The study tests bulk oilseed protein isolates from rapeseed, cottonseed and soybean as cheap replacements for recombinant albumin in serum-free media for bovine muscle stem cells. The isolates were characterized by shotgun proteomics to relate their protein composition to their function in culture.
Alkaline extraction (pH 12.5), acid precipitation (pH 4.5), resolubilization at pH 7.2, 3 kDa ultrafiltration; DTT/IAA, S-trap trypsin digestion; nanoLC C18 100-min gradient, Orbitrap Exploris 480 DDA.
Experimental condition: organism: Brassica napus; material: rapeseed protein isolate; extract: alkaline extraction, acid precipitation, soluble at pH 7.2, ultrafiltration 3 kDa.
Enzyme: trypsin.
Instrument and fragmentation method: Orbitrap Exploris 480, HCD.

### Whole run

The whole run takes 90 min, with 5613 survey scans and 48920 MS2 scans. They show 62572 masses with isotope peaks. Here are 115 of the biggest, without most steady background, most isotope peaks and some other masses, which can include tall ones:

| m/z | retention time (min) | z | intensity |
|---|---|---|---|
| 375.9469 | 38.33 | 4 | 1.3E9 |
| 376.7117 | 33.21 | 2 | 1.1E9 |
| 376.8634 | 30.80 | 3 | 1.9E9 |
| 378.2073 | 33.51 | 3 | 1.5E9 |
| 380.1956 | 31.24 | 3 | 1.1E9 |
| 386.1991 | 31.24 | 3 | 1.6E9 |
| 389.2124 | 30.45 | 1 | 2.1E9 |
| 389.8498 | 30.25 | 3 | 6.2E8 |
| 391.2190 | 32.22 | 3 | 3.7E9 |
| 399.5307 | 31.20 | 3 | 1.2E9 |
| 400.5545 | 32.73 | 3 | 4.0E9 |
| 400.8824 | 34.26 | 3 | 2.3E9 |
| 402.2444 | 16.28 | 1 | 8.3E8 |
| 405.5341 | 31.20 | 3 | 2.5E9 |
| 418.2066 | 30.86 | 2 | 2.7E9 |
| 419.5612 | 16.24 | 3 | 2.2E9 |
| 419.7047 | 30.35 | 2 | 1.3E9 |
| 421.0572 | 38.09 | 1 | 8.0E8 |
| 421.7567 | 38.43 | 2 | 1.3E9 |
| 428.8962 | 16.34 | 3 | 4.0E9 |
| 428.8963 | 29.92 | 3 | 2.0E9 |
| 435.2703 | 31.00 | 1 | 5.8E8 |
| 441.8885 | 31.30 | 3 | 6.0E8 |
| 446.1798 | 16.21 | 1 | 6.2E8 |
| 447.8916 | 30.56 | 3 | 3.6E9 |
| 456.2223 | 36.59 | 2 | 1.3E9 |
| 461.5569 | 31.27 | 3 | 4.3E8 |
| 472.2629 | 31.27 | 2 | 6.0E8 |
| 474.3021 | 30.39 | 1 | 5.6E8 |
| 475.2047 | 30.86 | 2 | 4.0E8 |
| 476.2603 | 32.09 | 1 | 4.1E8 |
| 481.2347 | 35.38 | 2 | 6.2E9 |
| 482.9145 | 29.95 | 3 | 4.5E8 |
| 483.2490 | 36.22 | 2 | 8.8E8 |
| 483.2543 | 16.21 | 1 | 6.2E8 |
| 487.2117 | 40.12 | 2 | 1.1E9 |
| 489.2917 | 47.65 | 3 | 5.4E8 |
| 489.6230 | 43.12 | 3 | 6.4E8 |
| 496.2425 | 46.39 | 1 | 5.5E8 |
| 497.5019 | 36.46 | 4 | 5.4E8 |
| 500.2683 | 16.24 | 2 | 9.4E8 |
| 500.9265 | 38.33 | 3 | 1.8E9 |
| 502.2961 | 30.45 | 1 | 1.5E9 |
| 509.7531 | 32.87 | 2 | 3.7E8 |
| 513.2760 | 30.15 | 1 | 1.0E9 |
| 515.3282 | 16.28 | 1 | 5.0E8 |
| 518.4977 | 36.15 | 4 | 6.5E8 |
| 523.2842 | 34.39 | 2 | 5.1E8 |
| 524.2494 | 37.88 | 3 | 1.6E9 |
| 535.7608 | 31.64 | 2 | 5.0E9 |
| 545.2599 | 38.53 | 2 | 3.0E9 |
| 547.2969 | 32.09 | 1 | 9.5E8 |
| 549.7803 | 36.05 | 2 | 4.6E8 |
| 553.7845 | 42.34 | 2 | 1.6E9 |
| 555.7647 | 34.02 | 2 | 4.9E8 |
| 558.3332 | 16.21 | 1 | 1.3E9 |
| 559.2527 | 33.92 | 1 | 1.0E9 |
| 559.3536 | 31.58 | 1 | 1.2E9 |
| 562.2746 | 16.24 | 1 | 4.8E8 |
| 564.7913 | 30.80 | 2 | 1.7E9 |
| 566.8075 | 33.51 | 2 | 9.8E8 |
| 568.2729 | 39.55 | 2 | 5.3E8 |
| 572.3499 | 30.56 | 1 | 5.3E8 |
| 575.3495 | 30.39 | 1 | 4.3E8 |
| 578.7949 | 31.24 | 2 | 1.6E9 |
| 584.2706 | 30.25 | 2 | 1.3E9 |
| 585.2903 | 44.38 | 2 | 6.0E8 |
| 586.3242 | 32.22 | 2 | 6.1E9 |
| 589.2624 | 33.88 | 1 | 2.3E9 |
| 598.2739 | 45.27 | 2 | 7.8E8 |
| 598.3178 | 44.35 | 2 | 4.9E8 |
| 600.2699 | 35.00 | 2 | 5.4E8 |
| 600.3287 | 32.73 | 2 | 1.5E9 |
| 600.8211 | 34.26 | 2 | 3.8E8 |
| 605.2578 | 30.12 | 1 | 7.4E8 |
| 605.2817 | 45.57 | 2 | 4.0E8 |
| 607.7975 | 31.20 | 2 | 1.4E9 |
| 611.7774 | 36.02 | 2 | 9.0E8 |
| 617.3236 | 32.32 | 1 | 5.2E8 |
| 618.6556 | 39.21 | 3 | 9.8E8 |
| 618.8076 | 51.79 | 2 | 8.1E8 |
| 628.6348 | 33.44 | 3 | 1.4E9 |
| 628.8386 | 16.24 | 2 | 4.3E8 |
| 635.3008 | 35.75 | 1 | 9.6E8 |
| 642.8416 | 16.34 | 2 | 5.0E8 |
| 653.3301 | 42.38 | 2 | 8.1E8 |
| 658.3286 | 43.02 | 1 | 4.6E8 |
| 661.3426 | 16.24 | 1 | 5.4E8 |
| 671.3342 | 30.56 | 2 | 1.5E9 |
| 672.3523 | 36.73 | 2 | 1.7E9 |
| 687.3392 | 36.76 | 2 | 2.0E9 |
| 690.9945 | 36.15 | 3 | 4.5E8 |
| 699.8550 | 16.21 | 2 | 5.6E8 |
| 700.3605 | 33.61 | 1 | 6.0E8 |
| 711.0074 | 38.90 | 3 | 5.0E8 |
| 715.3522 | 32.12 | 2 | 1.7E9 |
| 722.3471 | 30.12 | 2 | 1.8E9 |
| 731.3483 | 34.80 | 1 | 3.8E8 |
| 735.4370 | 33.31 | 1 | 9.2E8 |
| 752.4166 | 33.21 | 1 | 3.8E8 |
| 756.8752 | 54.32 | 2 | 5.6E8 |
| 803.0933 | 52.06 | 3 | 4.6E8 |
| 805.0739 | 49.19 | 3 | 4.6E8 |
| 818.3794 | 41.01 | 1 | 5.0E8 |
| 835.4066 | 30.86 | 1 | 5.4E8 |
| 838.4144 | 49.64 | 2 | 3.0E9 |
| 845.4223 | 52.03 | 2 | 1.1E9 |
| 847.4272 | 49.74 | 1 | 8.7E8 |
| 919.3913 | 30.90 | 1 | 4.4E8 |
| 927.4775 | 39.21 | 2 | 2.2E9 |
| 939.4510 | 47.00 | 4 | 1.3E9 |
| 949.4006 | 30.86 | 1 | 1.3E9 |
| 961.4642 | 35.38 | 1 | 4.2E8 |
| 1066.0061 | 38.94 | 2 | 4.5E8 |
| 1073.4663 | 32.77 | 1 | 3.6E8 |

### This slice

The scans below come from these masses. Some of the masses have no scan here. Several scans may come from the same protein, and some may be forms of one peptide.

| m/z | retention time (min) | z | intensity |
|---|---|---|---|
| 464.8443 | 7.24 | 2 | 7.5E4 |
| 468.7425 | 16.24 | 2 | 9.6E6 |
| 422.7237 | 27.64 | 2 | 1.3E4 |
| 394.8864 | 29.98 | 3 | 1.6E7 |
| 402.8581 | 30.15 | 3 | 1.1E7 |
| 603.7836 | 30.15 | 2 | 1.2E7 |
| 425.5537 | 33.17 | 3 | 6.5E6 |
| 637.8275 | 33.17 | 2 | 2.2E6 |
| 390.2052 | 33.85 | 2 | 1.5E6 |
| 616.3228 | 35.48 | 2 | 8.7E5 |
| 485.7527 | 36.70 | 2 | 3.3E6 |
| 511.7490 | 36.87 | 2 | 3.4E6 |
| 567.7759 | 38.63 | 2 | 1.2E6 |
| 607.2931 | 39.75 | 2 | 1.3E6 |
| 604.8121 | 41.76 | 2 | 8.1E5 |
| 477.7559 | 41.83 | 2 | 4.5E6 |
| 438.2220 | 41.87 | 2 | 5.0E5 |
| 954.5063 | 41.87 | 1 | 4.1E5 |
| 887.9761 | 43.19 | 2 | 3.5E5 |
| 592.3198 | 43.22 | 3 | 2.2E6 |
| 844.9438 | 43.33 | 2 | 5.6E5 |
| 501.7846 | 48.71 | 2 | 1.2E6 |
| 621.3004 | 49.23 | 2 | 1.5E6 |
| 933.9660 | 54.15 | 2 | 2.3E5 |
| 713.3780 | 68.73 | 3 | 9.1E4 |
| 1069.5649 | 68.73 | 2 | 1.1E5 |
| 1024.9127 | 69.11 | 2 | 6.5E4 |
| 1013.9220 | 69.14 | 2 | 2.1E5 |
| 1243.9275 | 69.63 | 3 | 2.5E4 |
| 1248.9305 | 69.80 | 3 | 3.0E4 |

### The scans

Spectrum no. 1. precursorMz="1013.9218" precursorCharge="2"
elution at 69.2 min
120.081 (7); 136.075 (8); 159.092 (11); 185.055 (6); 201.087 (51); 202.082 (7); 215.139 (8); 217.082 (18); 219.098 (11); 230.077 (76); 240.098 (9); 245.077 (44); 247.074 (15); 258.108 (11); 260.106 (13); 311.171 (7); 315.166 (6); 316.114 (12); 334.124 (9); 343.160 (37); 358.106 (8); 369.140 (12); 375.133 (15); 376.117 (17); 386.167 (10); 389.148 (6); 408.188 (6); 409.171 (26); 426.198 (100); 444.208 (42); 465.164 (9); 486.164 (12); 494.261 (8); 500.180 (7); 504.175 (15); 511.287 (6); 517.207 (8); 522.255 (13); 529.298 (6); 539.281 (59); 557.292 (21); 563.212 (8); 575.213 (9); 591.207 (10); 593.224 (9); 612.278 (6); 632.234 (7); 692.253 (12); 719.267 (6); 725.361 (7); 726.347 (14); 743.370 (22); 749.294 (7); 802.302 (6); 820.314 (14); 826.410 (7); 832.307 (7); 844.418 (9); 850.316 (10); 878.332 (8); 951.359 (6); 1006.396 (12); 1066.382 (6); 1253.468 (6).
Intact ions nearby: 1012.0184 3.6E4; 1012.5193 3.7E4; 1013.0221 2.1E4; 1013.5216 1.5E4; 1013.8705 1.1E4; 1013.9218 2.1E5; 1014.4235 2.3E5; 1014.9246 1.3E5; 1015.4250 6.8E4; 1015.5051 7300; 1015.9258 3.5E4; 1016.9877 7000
Potential peptides:
- DNLTLWTSDMQEQMDEA | 0.99
Interpreted peaks: {"immonium W": 159.092, "y2-H2O": 201.087, "a2": 202.082, "internal LT": 215.139, "internal DE-CO": 217.082, "y2": 219.098, "b2": 230.077, "internal QE-H2O": 240.098, "internal DE": 245.077, "internal DM": 247.074, "internal QE": 258.108, "internal MQ": 260.106, "a3": 315.166, "y3-H2O": 316.114, "y3": 334.124, "b3": 343.160, "internal MDE-H2O": 358.106, "internal DMQ": 375.133, "internal MDE": 376.117, "internal QEQ": 386.167, "internal MQE": 389.148, "b4-H2O": 426.198, "b4": 444.208, "y4": 465.164, "internal DMQE": 504.175, "internal MQEQ": 517.207, "a5": 529.298, "b5-H2O": 539.281, "b5": 557.292, "y5-H2O": 575.213, "y5": 593.224, "b6-H2O": 725.361, "b6-NH3": 726.347, "b6": 743.370, "b7-H2O": 826.410, "y7-H2O": 832.307, "b7": 844.418, "y7": 850.316}

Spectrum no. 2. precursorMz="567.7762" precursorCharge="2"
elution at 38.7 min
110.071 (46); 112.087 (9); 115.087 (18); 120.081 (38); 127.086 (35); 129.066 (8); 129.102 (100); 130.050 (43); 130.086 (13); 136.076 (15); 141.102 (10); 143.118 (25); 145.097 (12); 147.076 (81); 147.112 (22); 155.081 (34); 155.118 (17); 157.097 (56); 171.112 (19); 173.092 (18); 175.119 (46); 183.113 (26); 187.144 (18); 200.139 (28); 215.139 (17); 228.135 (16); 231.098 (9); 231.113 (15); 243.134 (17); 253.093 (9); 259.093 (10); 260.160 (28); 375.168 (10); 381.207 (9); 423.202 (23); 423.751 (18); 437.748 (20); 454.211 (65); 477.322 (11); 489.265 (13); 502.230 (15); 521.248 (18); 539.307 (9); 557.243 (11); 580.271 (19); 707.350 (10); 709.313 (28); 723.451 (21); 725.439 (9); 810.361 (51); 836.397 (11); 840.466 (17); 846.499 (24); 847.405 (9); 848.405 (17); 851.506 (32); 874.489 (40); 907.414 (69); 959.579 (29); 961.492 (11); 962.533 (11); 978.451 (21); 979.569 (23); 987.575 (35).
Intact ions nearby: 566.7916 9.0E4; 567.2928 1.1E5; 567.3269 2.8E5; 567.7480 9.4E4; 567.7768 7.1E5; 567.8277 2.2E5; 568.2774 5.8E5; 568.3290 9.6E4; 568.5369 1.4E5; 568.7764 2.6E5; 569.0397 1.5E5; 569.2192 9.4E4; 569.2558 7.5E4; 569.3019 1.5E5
Potential peptides:
- GVAPTEFEER | 0.99
Interpreted peaks: {"immonium R-NH3": 112.087, "immonium F": 120.081, "a2": 129.102, "b2": 157.097, "y1": 175.119, "a3": 200.139, "b3": 228.135, "y7²⁺": 454.211, "y4": 580.271, "y5": 709.313, "y6": 810.361, "y7": 907.414, "y8": 978.451}

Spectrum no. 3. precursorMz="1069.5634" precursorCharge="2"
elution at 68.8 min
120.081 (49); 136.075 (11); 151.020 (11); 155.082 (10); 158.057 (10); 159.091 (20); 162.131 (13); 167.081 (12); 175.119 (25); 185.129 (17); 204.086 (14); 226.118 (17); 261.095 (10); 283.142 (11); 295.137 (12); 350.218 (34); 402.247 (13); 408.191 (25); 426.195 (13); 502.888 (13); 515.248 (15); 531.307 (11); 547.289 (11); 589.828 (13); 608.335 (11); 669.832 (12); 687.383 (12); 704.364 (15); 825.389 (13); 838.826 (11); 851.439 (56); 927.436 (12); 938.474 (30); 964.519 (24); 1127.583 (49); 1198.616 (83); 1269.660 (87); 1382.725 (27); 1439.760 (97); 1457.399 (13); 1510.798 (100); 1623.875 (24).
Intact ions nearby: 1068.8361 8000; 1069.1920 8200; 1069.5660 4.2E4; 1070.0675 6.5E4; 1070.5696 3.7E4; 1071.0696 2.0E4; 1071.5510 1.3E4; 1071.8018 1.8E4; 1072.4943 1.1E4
Potential peptides:
- IANDTIAGLAAYIFTNSVQR | 0.99
Interpreted peaks: {"immonium F": 120.081, "immonium Y": 136.075, "y1": 175.119, "b2": 185.129, "y3": 402.247, "b5": 515.248, "y6": 704.364, "y7": 851.439, "y8": 964.519, "y9": 1127.583, "y10": 1198.616, "y11": 1269.660, "y12": 1382.725, "y13": 1439.760, "y14": 1510.798, "y15": 1623.875}

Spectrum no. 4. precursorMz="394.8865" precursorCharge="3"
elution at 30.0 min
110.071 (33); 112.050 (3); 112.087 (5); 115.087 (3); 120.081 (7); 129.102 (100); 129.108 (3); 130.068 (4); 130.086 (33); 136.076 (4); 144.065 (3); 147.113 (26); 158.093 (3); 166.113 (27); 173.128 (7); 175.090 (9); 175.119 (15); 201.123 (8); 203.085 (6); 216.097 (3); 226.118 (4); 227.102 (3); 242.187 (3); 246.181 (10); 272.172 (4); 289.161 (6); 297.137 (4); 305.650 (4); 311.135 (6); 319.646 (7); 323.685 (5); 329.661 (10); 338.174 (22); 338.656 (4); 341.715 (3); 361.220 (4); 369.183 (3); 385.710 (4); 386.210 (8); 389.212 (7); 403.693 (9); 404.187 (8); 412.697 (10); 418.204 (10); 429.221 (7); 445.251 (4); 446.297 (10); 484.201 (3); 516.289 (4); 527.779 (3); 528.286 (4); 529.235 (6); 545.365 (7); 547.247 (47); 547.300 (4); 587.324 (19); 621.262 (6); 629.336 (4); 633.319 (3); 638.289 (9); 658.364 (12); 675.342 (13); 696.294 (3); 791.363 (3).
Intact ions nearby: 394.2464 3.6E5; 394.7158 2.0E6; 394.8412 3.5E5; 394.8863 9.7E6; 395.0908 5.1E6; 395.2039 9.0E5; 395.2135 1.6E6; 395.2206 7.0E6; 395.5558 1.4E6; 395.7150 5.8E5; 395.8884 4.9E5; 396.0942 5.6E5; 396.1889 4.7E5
Potential peptides:
- KNEEHVSLVK | 0.99
Interpreted peaks: {"immonium H": 110.071, "y1-H2O": 129.102, "y1-NH3": 130.086, "y1": 147.113, "b2-NH3": 226.118, "y2": 246.181, "b5-NH3²⁺": 311.135, "b5²⁺": 319.646, "y6²⁺": 341.715, "b6²⁺": 369.183, "p-NH3³⁺": 389.212, "b7-H2O²⁺": 403.693, "b7-NH3²⁺": 404.187, "b7²⁺": 412.697, "y4": 446.297, "b4-NH3": 484.201, "y9²⁺": 527.779, "y5": 545.365, "b5-NH3": 621.262, "b5": 638.289}

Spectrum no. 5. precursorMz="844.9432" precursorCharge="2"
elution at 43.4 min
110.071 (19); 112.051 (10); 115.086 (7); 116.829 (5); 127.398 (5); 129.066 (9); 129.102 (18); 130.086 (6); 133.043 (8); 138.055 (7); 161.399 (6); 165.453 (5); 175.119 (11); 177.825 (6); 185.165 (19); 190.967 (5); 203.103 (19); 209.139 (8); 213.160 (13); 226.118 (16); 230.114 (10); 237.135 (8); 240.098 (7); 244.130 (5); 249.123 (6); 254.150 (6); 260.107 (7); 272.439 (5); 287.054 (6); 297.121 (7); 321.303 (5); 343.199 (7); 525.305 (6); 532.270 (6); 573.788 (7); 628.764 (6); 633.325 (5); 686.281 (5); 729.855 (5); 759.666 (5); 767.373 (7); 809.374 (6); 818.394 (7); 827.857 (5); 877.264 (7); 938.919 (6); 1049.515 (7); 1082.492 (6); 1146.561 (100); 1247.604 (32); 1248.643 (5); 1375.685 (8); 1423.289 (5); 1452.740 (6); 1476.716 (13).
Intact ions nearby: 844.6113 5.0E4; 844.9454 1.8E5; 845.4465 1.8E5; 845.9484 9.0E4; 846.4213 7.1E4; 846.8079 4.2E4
Potential peptides:
- LVTGATPSSELTVEER | 0.99
Interpreted peaks: {"internal GA": 129.066, "y1": 175.119, "a2": 185.165, "b2": 213.160, "internal TGA": 230.114, "b6-H2O": 525.305, "y4": 532.270, "y10²⁺": 573.788, "y5": 633.325, "y14-H2O²⁺": 729.855, "y9": 1049.515, "y10": 1146.561, "y11": 1247.604, "y13": 1375.685, "y14": 1476.716}

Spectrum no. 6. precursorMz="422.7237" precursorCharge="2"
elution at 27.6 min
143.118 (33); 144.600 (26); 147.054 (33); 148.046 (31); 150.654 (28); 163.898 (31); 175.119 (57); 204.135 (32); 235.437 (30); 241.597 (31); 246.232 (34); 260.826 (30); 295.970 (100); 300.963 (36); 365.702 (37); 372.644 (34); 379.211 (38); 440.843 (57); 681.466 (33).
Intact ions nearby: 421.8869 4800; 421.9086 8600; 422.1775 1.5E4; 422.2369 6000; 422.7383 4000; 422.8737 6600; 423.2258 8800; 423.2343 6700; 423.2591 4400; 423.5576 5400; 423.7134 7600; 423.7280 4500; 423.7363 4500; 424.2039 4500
Potential peptides: no confident match

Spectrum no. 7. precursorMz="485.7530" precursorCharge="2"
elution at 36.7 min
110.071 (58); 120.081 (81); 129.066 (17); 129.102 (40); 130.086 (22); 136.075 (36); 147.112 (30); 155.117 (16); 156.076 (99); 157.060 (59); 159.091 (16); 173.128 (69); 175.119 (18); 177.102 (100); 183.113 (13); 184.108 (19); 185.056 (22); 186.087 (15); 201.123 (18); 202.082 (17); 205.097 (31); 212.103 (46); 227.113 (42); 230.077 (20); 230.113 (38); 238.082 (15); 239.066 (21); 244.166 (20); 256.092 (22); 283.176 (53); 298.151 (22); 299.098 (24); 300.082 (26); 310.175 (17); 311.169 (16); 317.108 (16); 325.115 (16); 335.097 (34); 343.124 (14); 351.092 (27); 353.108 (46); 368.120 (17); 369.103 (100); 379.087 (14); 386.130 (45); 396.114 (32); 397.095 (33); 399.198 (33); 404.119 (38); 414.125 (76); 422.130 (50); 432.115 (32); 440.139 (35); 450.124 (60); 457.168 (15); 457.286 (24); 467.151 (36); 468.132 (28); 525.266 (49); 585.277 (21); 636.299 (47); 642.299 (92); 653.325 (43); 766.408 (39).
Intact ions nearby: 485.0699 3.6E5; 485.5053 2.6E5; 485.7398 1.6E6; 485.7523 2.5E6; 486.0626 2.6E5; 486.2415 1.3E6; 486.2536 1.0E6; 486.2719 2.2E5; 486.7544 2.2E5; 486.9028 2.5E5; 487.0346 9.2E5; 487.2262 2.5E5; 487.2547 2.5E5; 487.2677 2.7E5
Potential peptides:
- GFIQGSAYK | 0.90
Interpreted peaks: {"immonium F": 120.081, "y1-H2O": 129.102, "y1-NH3": 130.086, "immonium Y": 136.075, "y1": 147.112, "a2": 177.102, "b2": 205.097, "y2": 310.175, "y5": 525.266, "y6-NH3": 636.299, "y6": 653.325, "y7": 766.408}

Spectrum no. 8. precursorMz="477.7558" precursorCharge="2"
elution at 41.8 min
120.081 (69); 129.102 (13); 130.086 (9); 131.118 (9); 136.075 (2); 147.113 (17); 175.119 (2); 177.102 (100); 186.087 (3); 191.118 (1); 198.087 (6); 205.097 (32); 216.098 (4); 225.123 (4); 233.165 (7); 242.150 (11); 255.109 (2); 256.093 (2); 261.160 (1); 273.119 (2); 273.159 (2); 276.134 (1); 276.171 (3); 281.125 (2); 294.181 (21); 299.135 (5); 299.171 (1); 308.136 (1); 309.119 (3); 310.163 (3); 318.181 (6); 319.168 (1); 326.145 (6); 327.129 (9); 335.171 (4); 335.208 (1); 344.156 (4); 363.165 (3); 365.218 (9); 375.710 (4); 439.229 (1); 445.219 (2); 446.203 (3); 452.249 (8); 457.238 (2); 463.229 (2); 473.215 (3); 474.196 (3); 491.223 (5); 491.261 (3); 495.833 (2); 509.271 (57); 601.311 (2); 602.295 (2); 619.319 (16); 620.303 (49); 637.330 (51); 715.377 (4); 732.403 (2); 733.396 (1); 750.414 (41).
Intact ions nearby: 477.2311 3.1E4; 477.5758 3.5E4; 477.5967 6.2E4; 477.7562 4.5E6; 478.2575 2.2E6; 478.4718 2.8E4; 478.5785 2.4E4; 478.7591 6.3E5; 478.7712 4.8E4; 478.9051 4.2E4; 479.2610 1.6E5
Potential peptides:
- GFIQGSAFK | 0.99
Interpreted peaks: {"immonium F": 120.081, "y1-H2O": 129.102, "y1-NH3": 130.086, "y1": 147.113, "a2": 177.102, "internal QG": 186.087, "internal GSA-H2O": 198.087, "b2": 205.097, "internal GSA": 216.098, "internal FI-CO": 233.165, "internal IQ": 242.150, "internal QGS-H2O": 255.109, "internal FI": 261.160, "internal QGS": 273.119, "y2-H2O": 276.171, "y2": 294.181, "internal IQG": 299.171, "y6-H2O²⁺": 310.163, "b3": 318.181, "y6²⁺": 319.168, "internal QGSA": 344.156, "internal GSAF": 363.165, "y3": 365.218, "y7²⁺": 375.710, "y4": 452.249, "y5-H2O": 491.261, "y5": 509.271, "y6-H2O": 619.319, "y6-NH3": 620.303, "y6": 637.330, "y7-H2O": 732.403, "y7": 750.414}

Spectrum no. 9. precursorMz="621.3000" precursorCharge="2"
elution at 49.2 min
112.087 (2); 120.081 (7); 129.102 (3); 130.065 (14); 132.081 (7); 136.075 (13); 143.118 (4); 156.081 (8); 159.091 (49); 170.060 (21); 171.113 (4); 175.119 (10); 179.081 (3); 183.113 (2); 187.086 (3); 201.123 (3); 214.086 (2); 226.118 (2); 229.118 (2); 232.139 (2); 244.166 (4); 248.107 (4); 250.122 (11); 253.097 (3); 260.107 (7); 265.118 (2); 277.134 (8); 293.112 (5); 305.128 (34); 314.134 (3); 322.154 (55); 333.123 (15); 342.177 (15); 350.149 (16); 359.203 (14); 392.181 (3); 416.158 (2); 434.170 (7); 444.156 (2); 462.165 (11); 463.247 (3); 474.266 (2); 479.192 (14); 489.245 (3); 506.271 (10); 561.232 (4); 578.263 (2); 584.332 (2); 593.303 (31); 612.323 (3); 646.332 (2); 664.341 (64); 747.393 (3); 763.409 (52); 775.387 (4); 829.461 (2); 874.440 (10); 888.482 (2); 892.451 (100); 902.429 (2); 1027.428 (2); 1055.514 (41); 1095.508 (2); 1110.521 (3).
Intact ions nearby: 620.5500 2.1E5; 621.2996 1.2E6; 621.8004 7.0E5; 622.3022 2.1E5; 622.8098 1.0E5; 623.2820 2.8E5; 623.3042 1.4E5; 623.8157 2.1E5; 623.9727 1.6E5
Potential peptides:
- WYEVASFPSR | 0.99
Interpreted peaks: {"immonium R-NH3": 112.087, "immonium F": 120.081, "immonium Y": 136.075, "internal VA-CO": 143.118, "immonium W": 159.091, "internal VA": 171.113, "y1": 175.119, "internal EV-CO": 201.123, "internal EV": 229.118, "internal YE-CO": 265.118, "internal YE": 293.112, "a2": 322.154, "y3-NH3": 342.177, "b2": 350.149, "y3": 359.203, "internal YEV": 392.181, "b3": 479.192, "y4-NH3": 489.245, "y4": 506.271, "b4": 578.263, "y5": 593.303, "y6-H2O": 646.332, "y6": 664.341, "y7": 763.409, "y8-H2O": 874.440, "y8": 892.451, "y9": 1055.514}

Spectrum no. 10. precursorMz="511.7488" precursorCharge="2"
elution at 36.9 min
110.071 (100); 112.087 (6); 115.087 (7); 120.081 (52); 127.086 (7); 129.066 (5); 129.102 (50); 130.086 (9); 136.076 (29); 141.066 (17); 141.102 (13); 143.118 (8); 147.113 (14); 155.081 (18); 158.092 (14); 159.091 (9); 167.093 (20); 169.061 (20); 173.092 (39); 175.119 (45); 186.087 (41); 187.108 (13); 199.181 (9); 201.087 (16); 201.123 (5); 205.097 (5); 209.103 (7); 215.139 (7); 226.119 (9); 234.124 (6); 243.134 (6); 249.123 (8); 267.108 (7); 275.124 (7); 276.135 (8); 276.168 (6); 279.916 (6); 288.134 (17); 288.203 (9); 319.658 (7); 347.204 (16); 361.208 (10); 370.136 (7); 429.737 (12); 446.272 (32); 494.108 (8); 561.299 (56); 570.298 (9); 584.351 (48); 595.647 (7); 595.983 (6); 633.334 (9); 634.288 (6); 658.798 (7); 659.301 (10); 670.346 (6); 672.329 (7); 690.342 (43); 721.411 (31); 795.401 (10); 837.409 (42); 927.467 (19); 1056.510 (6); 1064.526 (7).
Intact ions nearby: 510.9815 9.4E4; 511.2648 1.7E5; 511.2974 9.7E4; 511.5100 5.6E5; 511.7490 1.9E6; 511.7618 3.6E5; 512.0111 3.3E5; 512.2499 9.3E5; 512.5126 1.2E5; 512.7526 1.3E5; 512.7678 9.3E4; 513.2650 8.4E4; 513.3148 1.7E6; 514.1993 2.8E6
Potential peptides:
- ANFEDVATR | 0.99
Interpreted peaks: {"immonium R-NH3": 112.087, "immonium F": 120.081, "a2": 158.092, "b2-NH3": 169.061, "y1": 175.119, "b2": 186.087, "y2": 276.168, "y3": 347.204, "y4": 446.272, "y5": 561.299, "y6-H2O": 672.329, "y6": 690.342, "y7": 837.409}

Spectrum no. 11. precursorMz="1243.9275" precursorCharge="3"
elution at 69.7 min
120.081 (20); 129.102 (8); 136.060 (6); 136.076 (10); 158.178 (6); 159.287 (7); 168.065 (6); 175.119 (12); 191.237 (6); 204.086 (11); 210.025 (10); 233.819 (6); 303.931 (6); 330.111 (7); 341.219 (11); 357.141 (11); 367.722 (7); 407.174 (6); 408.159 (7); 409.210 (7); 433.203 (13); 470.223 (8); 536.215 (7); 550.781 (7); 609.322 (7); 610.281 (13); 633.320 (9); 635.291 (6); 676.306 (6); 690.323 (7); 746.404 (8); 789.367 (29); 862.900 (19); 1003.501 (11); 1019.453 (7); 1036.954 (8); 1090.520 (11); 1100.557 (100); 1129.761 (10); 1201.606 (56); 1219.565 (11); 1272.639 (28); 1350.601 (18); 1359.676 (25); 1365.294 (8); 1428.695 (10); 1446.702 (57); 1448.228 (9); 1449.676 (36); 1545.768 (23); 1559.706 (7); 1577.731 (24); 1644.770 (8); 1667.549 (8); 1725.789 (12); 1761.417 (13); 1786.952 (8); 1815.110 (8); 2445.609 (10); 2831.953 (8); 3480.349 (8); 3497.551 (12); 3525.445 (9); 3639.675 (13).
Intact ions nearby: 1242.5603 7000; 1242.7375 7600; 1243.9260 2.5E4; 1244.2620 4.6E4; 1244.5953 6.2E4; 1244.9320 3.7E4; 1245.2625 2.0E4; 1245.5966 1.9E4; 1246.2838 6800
Potential peptides:
- LAEQAERYEEMVQFMESLVSSATPAGELTVEER | 0.99
Interpreted peaks: {"immonium F": 120.081, "immonium Y": 136.076, "y1": 175.119, "internal QFM": 407.174, "internal FME": 408.159, "y3": 433.203, "internal QFME": 536.215, "y10²⁺": 550.781, "b10²⁺": 610.281, "y5": 633.320, "y6": 746.404, "b13²⁺": 789.367, "b14²⁺": 862.900, "y9": 1003.501, "b9": 1090.520, "y10": 1100.557, "y11": 1201.606, "b10": 1219.565, "y12": 1272.639, "b11": 1350.601, "y13": 1359.676, "y14-H2O": 1428.695, "y14": 1446.702, "b12": 1449.676, "y15": 1545.768, "b13-H2O": 1559.706, "b13": 1577.731, "y29²⁺": 1644.770}

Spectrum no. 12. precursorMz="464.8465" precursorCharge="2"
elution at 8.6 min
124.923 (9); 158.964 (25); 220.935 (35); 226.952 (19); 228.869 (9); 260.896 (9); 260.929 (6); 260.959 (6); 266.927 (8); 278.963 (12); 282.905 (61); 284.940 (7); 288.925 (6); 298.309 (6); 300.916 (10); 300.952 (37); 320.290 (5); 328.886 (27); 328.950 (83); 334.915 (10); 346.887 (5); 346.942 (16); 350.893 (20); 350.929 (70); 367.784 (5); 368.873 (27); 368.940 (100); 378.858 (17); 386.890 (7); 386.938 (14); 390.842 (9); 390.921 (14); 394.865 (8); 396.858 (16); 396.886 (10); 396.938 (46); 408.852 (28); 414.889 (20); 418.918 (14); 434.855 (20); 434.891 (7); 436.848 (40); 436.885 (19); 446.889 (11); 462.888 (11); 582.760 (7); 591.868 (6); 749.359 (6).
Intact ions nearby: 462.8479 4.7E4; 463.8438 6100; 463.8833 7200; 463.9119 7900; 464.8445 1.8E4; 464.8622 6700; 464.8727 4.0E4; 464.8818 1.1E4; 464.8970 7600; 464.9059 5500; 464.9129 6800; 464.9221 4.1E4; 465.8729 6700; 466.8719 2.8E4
Potential peptides: unassigned

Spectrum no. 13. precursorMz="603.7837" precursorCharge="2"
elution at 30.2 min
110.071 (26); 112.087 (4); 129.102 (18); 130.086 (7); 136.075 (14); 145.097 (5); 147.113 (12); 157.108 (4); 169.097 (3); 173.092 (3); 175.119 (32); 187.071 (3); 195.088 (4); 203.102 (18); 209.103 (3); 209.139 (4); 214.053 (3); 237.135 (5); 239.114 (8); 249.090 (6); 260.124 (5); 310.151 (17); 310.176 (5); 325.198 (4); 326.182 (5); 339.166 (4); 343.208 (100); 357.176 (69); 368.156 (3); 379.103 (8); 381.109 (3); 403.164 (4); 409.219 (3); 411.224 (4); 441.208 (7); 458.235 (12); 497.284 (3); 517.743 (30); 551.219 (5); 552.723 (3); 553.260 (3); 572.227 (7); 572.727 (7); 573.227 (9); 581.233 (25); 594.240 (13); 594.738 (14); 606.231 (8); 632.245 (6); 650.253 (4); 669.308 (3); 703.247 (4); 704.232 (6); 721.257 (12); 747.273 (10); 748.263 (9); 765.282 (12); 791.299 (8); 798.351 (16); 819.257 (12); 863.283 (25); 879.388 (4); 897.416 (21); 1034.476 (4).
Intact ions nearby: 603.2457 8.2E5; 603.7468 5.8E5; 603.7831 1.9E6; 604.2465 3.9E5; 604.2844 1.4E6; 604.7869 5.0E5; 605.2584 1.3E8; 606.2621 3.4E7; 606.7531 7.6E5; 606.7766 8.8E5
Potential peptides:
- TAHVEEETYK | 0.99
Interpreted peaks: {"immonium H": 110.071, "y1-H2O": 129.102, "y1-NH3": 130.086, "immonium Y": 136.075, "a2": 145.097, "y1": 147.113, "b2": 173.092, "b3": 310.151, "y2": 310.176, "b4": 409.219, "y3": 411.224, "y8²⁺": 517.743, "y9²⁺": 553.260, "y5": 669.308, "y6": 798.351, "b8-H2O": 879.388, "y7": 897.416, "y8": 1034.476}

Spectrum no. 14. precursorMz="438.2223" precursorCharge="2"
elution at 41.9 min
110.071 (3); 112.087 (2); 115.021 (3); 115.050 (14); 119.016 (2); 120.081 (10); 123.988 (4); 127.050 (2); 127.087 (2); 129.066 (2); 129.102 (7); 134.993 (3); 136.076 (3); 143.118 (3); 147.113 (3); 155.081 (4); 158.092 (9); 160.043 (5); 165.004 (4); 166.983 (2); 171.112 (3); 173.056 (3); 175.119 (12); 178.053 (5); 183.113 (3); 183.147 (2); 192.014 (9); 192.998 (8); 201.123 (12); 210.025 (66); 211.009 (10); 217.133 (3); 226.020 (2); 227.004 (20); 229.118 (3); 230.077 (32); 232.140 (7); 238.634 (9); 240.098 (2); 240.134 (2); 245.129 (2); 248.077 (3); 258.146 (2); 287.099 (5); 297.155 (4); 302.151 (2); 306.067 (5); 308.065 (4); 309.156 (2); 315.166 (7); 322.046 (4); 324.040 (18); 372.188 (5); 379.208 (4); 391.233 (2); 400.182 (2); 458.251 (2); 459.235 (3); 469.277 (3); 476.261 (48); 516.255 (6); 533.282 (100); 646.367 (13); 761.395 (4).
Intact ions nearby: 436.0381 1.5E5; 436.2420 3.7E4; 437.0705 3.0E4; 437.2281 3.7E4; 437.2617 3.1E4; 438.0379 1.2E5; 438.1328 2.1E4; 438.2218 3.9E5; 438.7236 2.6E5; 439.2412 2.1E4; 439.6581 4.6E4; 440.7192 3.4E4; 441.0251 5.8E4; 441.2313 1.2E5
Potential peptides:
- GGDLGPFGR | 0.99
Interpreted peaks: {"immonium R-NH3": 112.087, "b2": 115.050, "immonium F": 120.081, "internal GP-CO": 127.087, "internal LG-CO": 143.118, "internal GP": 155.081, "y1-NH3": 158.092, "internal LG": 171.112, "internal GD": 173.056, "y1": 175.119, "internal DL-CO": 201.123, "internal PF-CO": 217.133, "internal DL": 229.118, "b3": 230.077, "y2": 232.140, "y4²⁺": 238.634, "internal PF": 245.129, "internal GPF": 302.151, "a5": 372.188, "y3": 379.208, "b5": 400.182, "y4-H2O": 458.251, "y4-NH3": 459.235, "y4": 476.261, "y5-NH3": 516.255, "y5": 533.282, "y6": 646.367, "y7": 761.395}

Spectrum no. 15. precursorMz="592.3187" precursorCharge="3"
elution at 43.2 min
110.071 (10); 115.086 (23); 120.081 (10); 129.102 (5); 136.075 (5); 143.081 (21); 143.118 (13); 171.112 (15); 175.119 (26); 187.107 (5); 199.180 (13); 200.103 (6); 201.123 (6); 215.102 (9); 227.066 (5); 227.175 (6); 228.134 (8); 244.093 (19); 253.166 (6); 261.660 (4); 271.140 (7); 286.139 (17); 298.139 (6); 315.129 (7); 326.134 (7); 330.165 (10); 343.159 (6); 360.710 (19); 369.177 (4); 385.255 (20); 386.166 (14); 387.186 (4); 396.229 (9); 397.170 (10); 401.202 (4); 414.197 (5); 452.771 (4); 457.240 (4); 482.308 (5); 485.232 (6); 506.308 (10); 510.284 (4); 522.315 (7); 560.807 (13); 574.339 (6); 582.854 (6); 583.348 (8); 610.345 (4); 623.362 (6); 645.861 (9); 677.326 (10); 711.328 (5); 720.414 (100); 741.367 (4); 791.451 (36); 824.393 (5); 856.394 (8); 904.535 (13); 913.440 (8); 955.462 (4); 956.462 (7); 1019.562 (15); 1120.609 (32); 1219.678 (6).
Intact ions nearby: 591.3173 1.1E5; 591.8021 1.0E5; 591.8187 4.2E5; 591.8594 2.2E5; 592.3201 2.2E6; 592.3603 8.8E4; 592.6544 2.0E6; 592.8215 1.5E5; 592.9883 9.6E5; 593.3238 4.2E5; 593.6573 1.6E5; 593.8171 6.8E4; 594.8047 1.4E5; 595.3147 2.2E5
Potential peptides:
- AAQDVAVTDLAPTHPIR | 0.99
Interpreted peaks: {"immonium H": 110.071, "a2": 115.086, "b2": 143.081, "internal VA-CO": 143.118, "internal VA": 171.112, "y1": 175.119, "internal DV-CO": 187.107, "internal AQ": 200.103, "internal VT": 201.123, "internal DV": 215.102, "internal QD": 244.093, "y4²⁺": 261.660, "b3": 271.140, "internal DVA": 286.139, "internal AQD": 315.129, "internal TDL": 330.165, "internal QDV": 343.159, "y6²⁺": 360.710, "y3": 385.255, "b4": 386.166, "internal AVTD": 387.186, "y7²⁺": 396.229, "internal TDLA": 401.202, "internal AQDV": 414.197, "y8²⁺": 452.771, "a5": 457.240, "b5": 485.232, "y9²⁺": 510.284, "y4": 522.315, "y10²⁺": 560.807, "y11²⁺": 610.345, "y5": 623.362, "y12²⁺": 645.861, "y6": 720.414, "y7": 791.451, "y8": 904.535, "y9": 1019.562, "y10": 1120.609, "y11": 1219.678}

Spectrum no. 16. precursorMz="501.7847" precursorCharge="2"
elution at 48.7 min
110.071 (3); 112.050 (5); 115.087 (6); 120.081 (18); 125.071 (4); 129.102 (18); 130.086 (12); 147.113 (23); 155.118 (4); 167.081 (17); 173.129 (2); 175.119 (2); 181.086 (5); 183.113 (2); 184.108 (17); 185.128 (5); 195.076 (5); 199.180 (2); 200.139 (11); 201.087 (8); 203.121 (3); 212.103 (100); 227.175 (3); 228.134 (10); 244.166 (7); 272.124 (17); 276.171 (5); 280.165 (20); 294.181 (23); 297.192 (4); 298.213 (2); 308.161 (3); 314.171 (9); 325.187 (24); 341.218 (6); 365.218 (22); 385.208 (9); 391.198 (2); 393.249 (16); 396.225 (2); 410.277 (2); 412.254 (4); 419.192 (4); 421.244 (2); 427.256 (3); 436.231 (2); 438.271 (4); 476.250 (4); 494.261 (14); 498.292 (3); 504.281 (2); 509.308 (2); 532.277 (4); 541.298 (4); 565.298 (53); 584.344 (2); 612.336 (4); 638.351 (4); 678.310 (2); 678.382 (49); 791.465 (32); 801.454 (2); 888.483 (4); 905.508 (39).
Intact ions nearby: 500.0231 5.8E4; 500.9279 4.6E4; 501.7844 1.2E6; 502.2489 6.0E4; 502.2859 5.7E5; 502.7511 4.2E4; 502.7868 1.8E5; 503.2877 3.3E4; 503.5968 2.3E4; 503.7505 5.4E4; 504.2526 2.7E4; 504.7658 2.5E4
Potential peptides:
- NLPISSPFK | 0.98
Interpreted peaks: {"immonium F": 120.081, "y1-H2O": 129.102, "y1-NH3": 130.086, "y1": 147.113, "a2": 200.139, "b2": 228.134, "internal SSP": 272.124, "y2-H2O": 276.171, "y2": 294.181, "a3": 297.192, "b3-NH3": 308.161, "b3": 325.187, "internal PISS": 385.208, "a4": 410.277, "internal SSPF": 419.192, "b4-NH3": 421.244, "b4": 438.271, "y5": 565.298, "a6": 584.344, "b6": 612.336, "y6": 678.382}

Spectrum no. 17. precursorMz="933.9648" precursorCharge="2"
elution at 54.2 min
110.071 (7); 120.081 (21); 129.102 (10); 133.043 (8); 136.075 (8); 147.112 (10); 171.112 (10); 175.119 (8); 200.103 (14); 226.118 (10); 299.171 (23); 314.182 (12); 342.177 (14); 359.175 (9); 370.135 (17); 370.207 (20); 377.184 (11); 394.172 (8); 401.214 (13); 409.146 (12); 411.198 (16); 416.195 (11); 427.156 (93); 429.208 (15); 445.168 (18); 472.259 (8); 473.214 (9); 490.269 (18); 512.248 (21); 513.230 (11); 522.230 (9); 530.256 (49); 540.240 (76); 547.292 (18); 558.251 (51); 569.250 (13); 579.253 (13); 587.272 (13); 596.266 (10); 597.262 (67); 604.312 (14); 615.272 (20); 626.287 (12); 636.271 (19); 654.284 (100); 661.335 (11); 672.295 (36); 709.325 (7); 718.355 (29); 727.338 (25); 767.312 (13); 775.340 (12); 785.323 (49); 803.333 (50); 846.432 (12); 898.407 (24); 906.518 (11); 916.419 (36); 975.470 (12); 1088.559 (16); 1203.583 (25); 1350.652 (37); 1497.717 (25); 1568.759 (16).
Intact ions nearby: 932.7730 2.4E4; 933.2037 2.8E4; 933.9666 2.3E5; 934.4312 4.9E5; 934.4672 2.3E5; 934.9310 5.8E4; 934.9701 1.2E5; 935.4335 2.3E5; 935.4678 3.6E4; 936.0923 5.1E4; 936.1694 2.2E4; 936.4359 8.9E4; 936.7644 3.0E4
Potential peptides:
- VAQAFFDLENTNQELK | 0.99
Interpreted peaks: {"immonium F": 120.081, "y1-H2O": 129.102, "y1": 147.112, "b2": 171.112, "b3": 299.171, "b4": 370.207, "y7": 846.432, "y8": 975.470, "y9": 1088.559, "y10": 1203.583, "y12": 1497.717, "y13": 1568.759}

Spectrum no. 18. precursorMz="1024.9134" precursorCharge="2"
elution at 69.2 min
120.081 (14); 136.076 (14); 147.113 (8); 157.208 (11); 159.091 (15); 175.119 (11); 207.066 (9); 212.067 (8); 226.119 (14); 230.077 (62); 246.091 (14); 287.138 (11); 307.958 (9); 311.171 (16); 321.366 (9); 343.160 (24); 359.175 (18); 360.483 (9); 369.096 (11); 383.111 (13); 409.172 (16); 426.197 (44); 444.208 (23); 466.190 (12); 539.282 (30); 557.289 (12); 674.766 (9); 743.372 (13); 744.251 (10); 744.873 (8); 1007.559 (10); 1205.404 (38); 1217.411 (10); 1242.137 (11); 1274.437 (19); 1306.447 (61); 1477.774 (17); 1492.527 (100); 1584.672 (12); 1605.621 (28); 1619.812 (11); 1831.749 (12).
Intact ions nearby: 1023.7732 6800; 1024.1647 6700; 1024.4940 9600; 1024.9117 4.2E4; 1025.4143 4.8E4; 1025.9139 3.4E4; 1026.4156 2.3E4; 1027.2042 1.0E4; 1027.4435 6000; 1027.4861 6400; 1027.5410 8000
Against scan 1, this peptide measures about 21.98 Da heavier. Recurring here: scan 1's b2, b3, b4, b5 and b6.
Potential peptides:
- DNLTLWTSDMQEQMDEA with a sodium ion in place of a proton (+21.982 Da) (unlocalised) | 0.90
Interpreted peaks: {"immonium W": 159.091, "b2-H2O": 212.067, "b2": 230.077, "b3": 343.160, "b4-H2O": 426.197, "b4": 444.208, "b5-H2O": 539.282, "b5": 557.289, "b6": 743.372, "y6": 744.251, "y10": 1205.404, "y11": 1306.447, "y12": 1492.527, "b13": 1584.672, "y13": 1605.621}

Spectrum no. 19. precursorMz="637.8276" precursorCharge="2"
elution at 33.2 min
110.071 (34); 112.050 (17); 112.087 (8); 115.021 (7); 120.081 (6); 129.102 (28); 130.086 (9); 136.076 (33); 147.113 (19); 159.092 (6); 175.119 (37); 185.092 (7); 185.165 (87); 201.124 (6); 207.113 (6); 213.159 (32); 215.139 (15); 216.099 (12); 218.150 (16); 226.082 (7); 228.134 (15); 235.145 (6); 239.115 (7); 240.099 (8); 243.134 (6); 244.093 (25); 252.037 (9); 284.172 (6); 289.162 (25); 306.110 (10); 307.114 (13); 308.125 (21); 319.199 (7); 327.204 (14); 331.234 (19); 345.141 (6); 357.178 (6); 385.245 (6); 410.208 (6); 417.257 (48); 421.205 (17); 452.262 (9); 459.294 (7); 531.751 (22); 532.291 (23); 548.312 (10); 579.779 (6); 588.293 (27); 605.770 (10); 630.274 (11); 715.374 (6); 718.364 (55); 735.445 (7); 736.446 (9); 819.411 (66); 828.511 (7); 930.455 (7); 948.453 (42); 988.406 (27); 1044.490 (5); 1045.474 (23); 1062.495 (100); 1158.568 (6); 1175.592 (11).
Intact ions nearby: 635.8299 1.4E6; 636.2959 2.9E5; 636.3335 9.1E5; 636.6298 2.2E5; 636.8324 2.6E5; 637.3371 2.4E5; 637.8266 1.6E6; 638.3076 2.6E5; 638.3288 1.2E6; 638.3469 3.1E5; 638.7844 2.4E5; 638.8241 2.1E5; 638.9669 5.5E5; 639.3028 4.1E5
Potential peptides:
- VLNETWDGGKR | 0.99
Interpreted peaks: {"immonium R-NH3": 112.087, "immonium W": 159.092, "y1": 175.119, "a2": 185.165, "b2": 213.159, "internal NE-CO": 216.099, "internal NE-H2O": 226.082, "internal LN": 228.134, "internal NE": 244.093, "b3": 327.204, "internal NET": 345.141, "internal LNE": 357.178, "y7²⁺": 410.208, "y4": 417.257, "y9²⁺": 531.751, "y10-NH3²⁺": 579.779, "y10²⁺": 588.293, "y6": 718.364, "y7": 819.411, "y8": 948.453, "y9-H2O": 1044.490, "y9-NH3": 1045.474, "y9": 1062.495}

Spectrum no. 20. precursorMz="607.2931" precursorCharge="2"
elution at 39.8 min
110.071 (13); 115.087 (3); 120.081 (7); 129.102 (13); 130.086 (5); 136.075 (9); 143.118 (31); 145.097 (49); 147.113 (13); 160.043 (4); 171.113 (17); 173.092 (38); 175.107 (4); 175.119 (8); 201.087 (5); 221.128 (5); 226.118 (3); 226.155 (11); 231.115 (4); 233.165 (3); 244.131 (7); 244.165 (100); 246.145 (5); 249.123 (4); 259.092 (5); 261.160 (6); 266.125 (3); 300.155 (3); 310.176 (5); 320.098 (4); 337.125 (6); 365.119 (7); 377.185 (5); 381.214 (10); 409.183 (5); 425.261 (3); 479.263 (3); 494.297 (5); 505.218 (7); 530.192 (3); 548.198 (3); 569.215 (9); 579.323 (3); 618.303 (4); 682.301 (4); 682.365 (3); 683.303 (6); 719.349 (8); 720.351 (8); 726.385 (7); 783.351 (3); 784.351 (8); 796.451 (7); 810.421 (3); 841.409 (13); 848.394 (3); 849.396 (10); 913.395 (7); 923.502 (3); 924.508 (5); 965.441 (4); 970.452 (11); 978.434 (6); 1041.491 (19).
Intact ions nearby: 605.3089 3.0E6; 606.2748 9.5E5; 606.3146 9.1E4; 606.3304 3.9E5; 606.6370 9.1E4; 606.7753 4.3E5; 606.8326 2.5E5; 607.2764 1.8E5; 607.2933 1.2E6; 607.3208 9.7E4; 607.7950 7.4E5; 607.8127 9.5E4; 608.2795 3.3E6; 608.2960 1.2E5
Potential peptides:
- TAAEDTMIAYK | 0.99
Interpreted peaks: {"y1-H2O": 129.102, "y1-NH3": 130.086, "immonium Y": 136.075, "a2": 145.097, "y1": 147.113, "b2": 173.092, "b3-H2O": 226.118, "b3": 244.131, "y2": 310.176, "y3": 381.214, "y4": 494.297, "y6": 726.385, "y7": 841.409, "y8": 970.452, "y9": 1041.491}

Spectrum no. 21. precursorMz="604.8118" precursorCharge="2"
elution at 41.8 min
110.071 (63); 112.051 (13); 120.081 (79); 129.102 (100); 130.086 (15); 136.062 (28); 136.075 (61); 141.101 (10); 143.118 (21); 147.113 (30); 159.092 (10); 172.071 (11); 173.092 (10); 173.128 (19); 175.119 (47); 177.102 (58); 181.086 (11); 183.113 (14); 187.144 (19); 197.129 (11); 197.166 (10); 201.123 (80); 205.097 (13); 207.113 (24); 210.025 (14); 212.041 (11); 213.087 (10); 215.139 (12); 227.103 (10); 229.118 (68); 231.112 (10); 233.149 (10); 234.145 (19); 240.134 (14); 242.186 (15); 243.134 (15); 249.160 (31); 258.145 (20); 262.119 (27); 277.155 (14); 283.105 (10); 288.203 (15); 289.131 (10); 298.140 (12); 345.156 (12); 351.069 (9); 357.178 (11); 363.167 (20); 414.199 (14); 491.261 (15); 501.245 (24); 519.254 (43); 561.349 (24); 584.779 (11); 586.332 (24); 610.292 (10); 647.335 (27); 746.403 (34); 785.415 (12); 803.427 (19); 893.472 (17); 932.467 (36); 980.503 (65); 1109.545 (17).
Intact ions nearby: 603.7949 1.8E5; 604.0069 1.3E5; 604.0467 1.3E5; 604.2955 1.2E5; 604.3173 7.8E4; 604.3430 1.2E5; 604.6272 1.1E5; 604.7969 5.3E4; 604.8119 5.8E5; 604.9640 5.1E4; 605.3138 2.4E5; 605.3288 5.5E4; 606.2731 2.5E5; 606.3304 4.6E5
Potential peptides:
- VESFVQDAVSK | 0.99
Interpreted peaks: {"immonium F": 120.081, "y1-H2O": 129.102, "y1-NH3": 130.086, "y1": 147.113, "a2": 201.123, "b2": 229.118, "y2": 234.145, "internal AVS-H2O": 240.134, "internal AVS": 258.145, "b3-H2O": 298.140, "internal VQDA": 414.199, "y6": 647.335, "y7": 746.403, "y8": 893.472, "y9": 980.503, "y10": 1109.545}

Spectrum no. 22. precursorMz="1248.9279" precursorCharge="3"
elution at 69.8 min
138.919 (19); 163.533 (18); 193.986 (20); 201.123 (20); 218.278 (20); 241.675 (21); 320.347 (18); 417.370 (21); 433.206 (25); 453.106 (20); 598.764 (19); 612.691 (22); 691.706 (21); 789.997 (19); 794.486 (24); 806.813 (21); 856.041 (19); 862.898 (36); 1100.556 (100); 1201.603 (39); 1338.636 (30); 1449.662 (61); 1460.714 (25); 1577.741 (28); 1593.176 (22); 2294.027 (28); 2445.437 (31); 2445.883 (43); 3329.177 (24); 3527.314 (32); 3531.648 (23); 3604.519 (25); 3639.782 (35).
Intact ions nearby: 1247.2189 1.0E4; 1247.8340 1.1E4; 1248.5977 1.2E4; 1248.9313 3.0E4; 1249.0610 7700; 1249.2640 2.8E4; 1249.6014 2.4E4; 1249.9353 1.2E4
Potential peptides:
- LAEQAERYEEMVQFMESLVTSATPAGELTVEER via the M+1 peak | 0.60
Interpreted peaks: {"y3": 433.206, "b14²⁺": 862.898, "y10": 1100.556, "y11": 1201.603, "b12": 1449.662, "y14": 1460.714}

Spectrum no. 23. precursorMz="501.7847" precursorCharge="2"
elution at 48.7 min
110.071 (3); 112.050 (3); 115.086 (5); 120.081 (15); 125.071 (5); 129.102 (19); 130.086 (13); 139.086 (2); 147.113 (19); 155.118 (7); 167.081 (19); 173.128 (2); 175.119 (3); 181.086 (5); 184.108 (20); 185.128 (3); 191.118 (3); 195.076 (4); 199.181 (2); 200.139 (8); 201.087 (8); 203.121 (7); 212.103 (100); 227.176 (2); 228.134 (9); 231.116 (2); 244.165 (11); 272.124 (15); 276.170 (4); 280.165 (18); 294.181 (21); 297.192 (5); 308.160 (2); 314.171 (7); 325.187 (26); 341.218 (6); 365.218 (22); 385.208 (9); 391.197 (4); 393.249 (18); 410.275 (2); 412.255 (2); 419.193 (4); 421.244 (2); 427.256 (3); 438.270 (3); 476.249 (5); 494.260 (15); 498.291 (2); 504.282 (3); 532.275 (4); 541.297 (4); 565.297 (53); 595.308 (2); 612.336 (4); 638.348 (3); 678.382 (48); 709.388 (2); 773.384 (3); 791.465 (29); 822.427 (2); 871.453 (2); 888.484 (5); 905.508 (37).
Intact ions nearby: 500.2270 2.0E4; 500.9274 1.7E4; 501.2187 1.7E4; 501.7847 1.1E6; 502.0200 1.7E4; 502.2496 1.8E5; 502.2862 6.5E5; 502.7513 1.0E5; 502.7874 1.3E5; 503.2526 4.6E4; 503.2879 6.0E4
The same precursor as scan 16 and at about the same time. Recurring here: scan 16's b2, b3, b4, b6, y1, y2, y5 and y6.
Potential peptides:
- NLPISSPFK | 0.95
Interpreted peaks: {"immonium F": 120.081, "y1-H2O": 129.102, "y1-NH3": 130.086, "y1": 147.113, "a2": 200.139, "b2": 228.134, "internal SSP": 272.124, "y2-H2O": 276.170, "y2": 294.181, "a3": 297.192, "b3-NH3": 308.160, "b3": 325.187, "internal PISS": 385.208, "a4": 410.275, "internal SSPF": 419.193, "b4-NH3": 421.244, "b4": 438.270, "y5": 565.297, "b6-NH3": 595.308, "b6": 612.336, "y6": 678.382, "b7": 709.388}

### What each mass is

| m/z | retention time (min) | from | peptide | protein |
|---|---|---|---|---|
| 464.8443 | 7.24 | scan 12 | unlabelled | - |
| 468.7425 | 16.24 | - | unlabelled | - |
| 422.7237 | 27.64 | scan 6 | unlabelled | - |
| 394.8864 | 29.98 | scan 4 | KNEEHVSLVK | BnaC03g48970D protein (A0A078FNX7) |
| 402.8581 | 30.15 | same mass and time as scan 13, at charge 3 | TAHVEEETYK | Lipocalin/cytosolic fatty-acid binding domain-containing protein (A0ABQ8DU81) |
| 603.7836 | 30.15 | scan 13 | TAHVEEETYK | Lipocalin/cytosolic fatty-acid binding domain-containing protein (A0ABQ8DU81) |
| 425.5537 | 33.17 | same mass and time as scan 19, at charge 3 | VLNETWDGGKR | Lipocalin/cytosolic fatty-acid binding domain-containing protein (A0ABQ8DU81) |
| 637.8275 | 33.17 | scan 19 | VLNETWDGGKR | Lipocalin/cytosolic fatty-acid binding domain-containing protein (A0ABQ8DU81) |
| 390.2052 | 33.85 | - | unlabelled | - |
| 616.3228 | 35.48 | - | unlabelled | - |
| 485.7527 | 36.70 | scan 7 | GFIQGSAYK | a variant or close relative of Lipocalin/cytosolic fatty-acid binding domain-containing protein (A0ABQ8DU81) |
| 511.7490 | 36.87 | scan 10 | ANFEDVATR | Peptidyl-prolyl cis-trans isomerase (A0ABQ7YHL9) |
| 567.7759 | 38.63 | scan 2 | GVAPTEFEER | 40S ribosomal protein S7 (A0ABQ8BKB5) |
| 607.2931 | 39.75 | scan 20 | TAAEDTMIAYK | BnaC03g48970D protein (A0A078FNX7) |
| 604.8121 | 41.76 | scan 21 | VESFVQDAVSK | Succinate-semialdehyde dehydrogenase, mitochondrial (A0ABQ7Z7W2) |
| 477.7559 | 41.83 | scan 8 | GFIQGSAFK | Lipocalin/cytosolic fatty-acid binding domain-containing protein (A0ABQ8DU81) |
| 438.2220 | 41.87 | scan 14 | GGDLGPFGR | Peptidyl-prolyl cis-trans isomerase (A0ABQ7YHL9) |
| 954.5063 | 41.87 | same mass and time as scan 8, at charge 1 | GFIQGSAFK | Lipocalin/cytosolic fatty-acid binding domain-containing protein (A0ABQ8DU81) |
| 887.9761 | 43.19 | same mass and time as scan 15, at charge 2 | AAQDVAVTDLAPTHPIR | a variant or close relative of BnaC03g48970D protein (A0A078FNX7) |
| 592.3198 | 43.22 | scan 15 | AAQDVAVTDLAPTHPIR | a variant or close relative of BnaC03g48970D protein (A0A078FNX7) |
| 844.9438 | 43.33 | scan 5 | LVTGATPSSELTVEER | a variant or close relative of BnaC03g48970D protein (A0A078FNX7) |
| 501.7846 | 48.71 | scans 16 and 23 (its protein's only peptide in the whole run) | NLPISSPFK | Smr domain-containing protein (A0A1U8PJM7) (rests on one peptide) |
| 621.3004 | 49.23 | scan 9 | WYEVASFPSR | a variant or close relative of Lipocalin/cytosolic fatty-acid binding domain-containing protein (A0ABQ8DU81) |
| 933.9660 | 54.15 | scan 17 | VAQAFFDLENTNQELK | 40S ribosomal protein S7 (A0ABQ8BKB5) |
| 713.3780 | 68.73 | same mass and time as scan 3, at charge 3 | IANDTIAGLAAYIFTNSVQR | Succinate-semialdehyde dehydrogenase, mitochondrial (A0ABQ7Z7W2) |
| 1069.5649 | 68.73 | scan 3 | IANDTIAGLAAYIFTNSVQR | Succinate-semialdehyde dehydrogenase, mitochondrial (A0ABQ7Z7W2) |
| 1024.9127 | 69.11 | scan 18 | DNLTLWTSDMQEQMDEA + a sodium ion in place of a proton (+21.982 Da) (site open) | BnaC03g48970D protein (A0A078FNX7) |
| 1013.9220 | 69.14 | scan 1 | DNLTLWTSDMQEQMDEA | BnaC03g48970D protein (A0A078FNX7) |
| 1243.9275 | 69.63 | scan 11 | LAEQAERYEEMVQFMESLVSSATPAGELTVEER | BnaC03g48970D protein (A0A078FNX7) |
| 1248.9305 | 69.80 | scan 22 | LAEQAERYEEMVQFMESLVTSATPAGELTVEER via the M+1 peak (uncertain) | a variant or close relative of BnaC03g48970D protein (A0A078FNX7), if the peptide is right |

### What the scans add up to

- Scans 1, 4, 5, 11, 15, 18 and 20: 6 peptides of BnaC03g48970D protein (BnaC03g48970D, A0A078FNX7) or of its close relatives. Scan 22 may belong here too.
- Scans 2 and 17: 2 peptides of 40S ribosomal protein S7 (HID58_044751, A0ABQ8BKB5). These scans cover residues 13-38 of its 191 residues.
- Scans 3 and 21: 2 peptides of Succinate-semialdehyde dehydrogenase, mitochondrial (HID58_073620, A0ABQ7Z7W2). These scans cover residues 434-444 and 500-519 of its 580 residues.
- Scans 7, 8, 9, 13 and 19: 5 peptides of Lipocalin/cytosolic fatty-acid binding domain-containing protein (HID58_009133, A0ABQ8DU81) or of its close relatives.
- Scans 10 and 14: 2 peptides of Peptidyl-prolyl cis-trans isomerase (HID58_074261, A0ABQ7YHL9). These scans cover residues 100-108 and 118-126 of its 162 residues.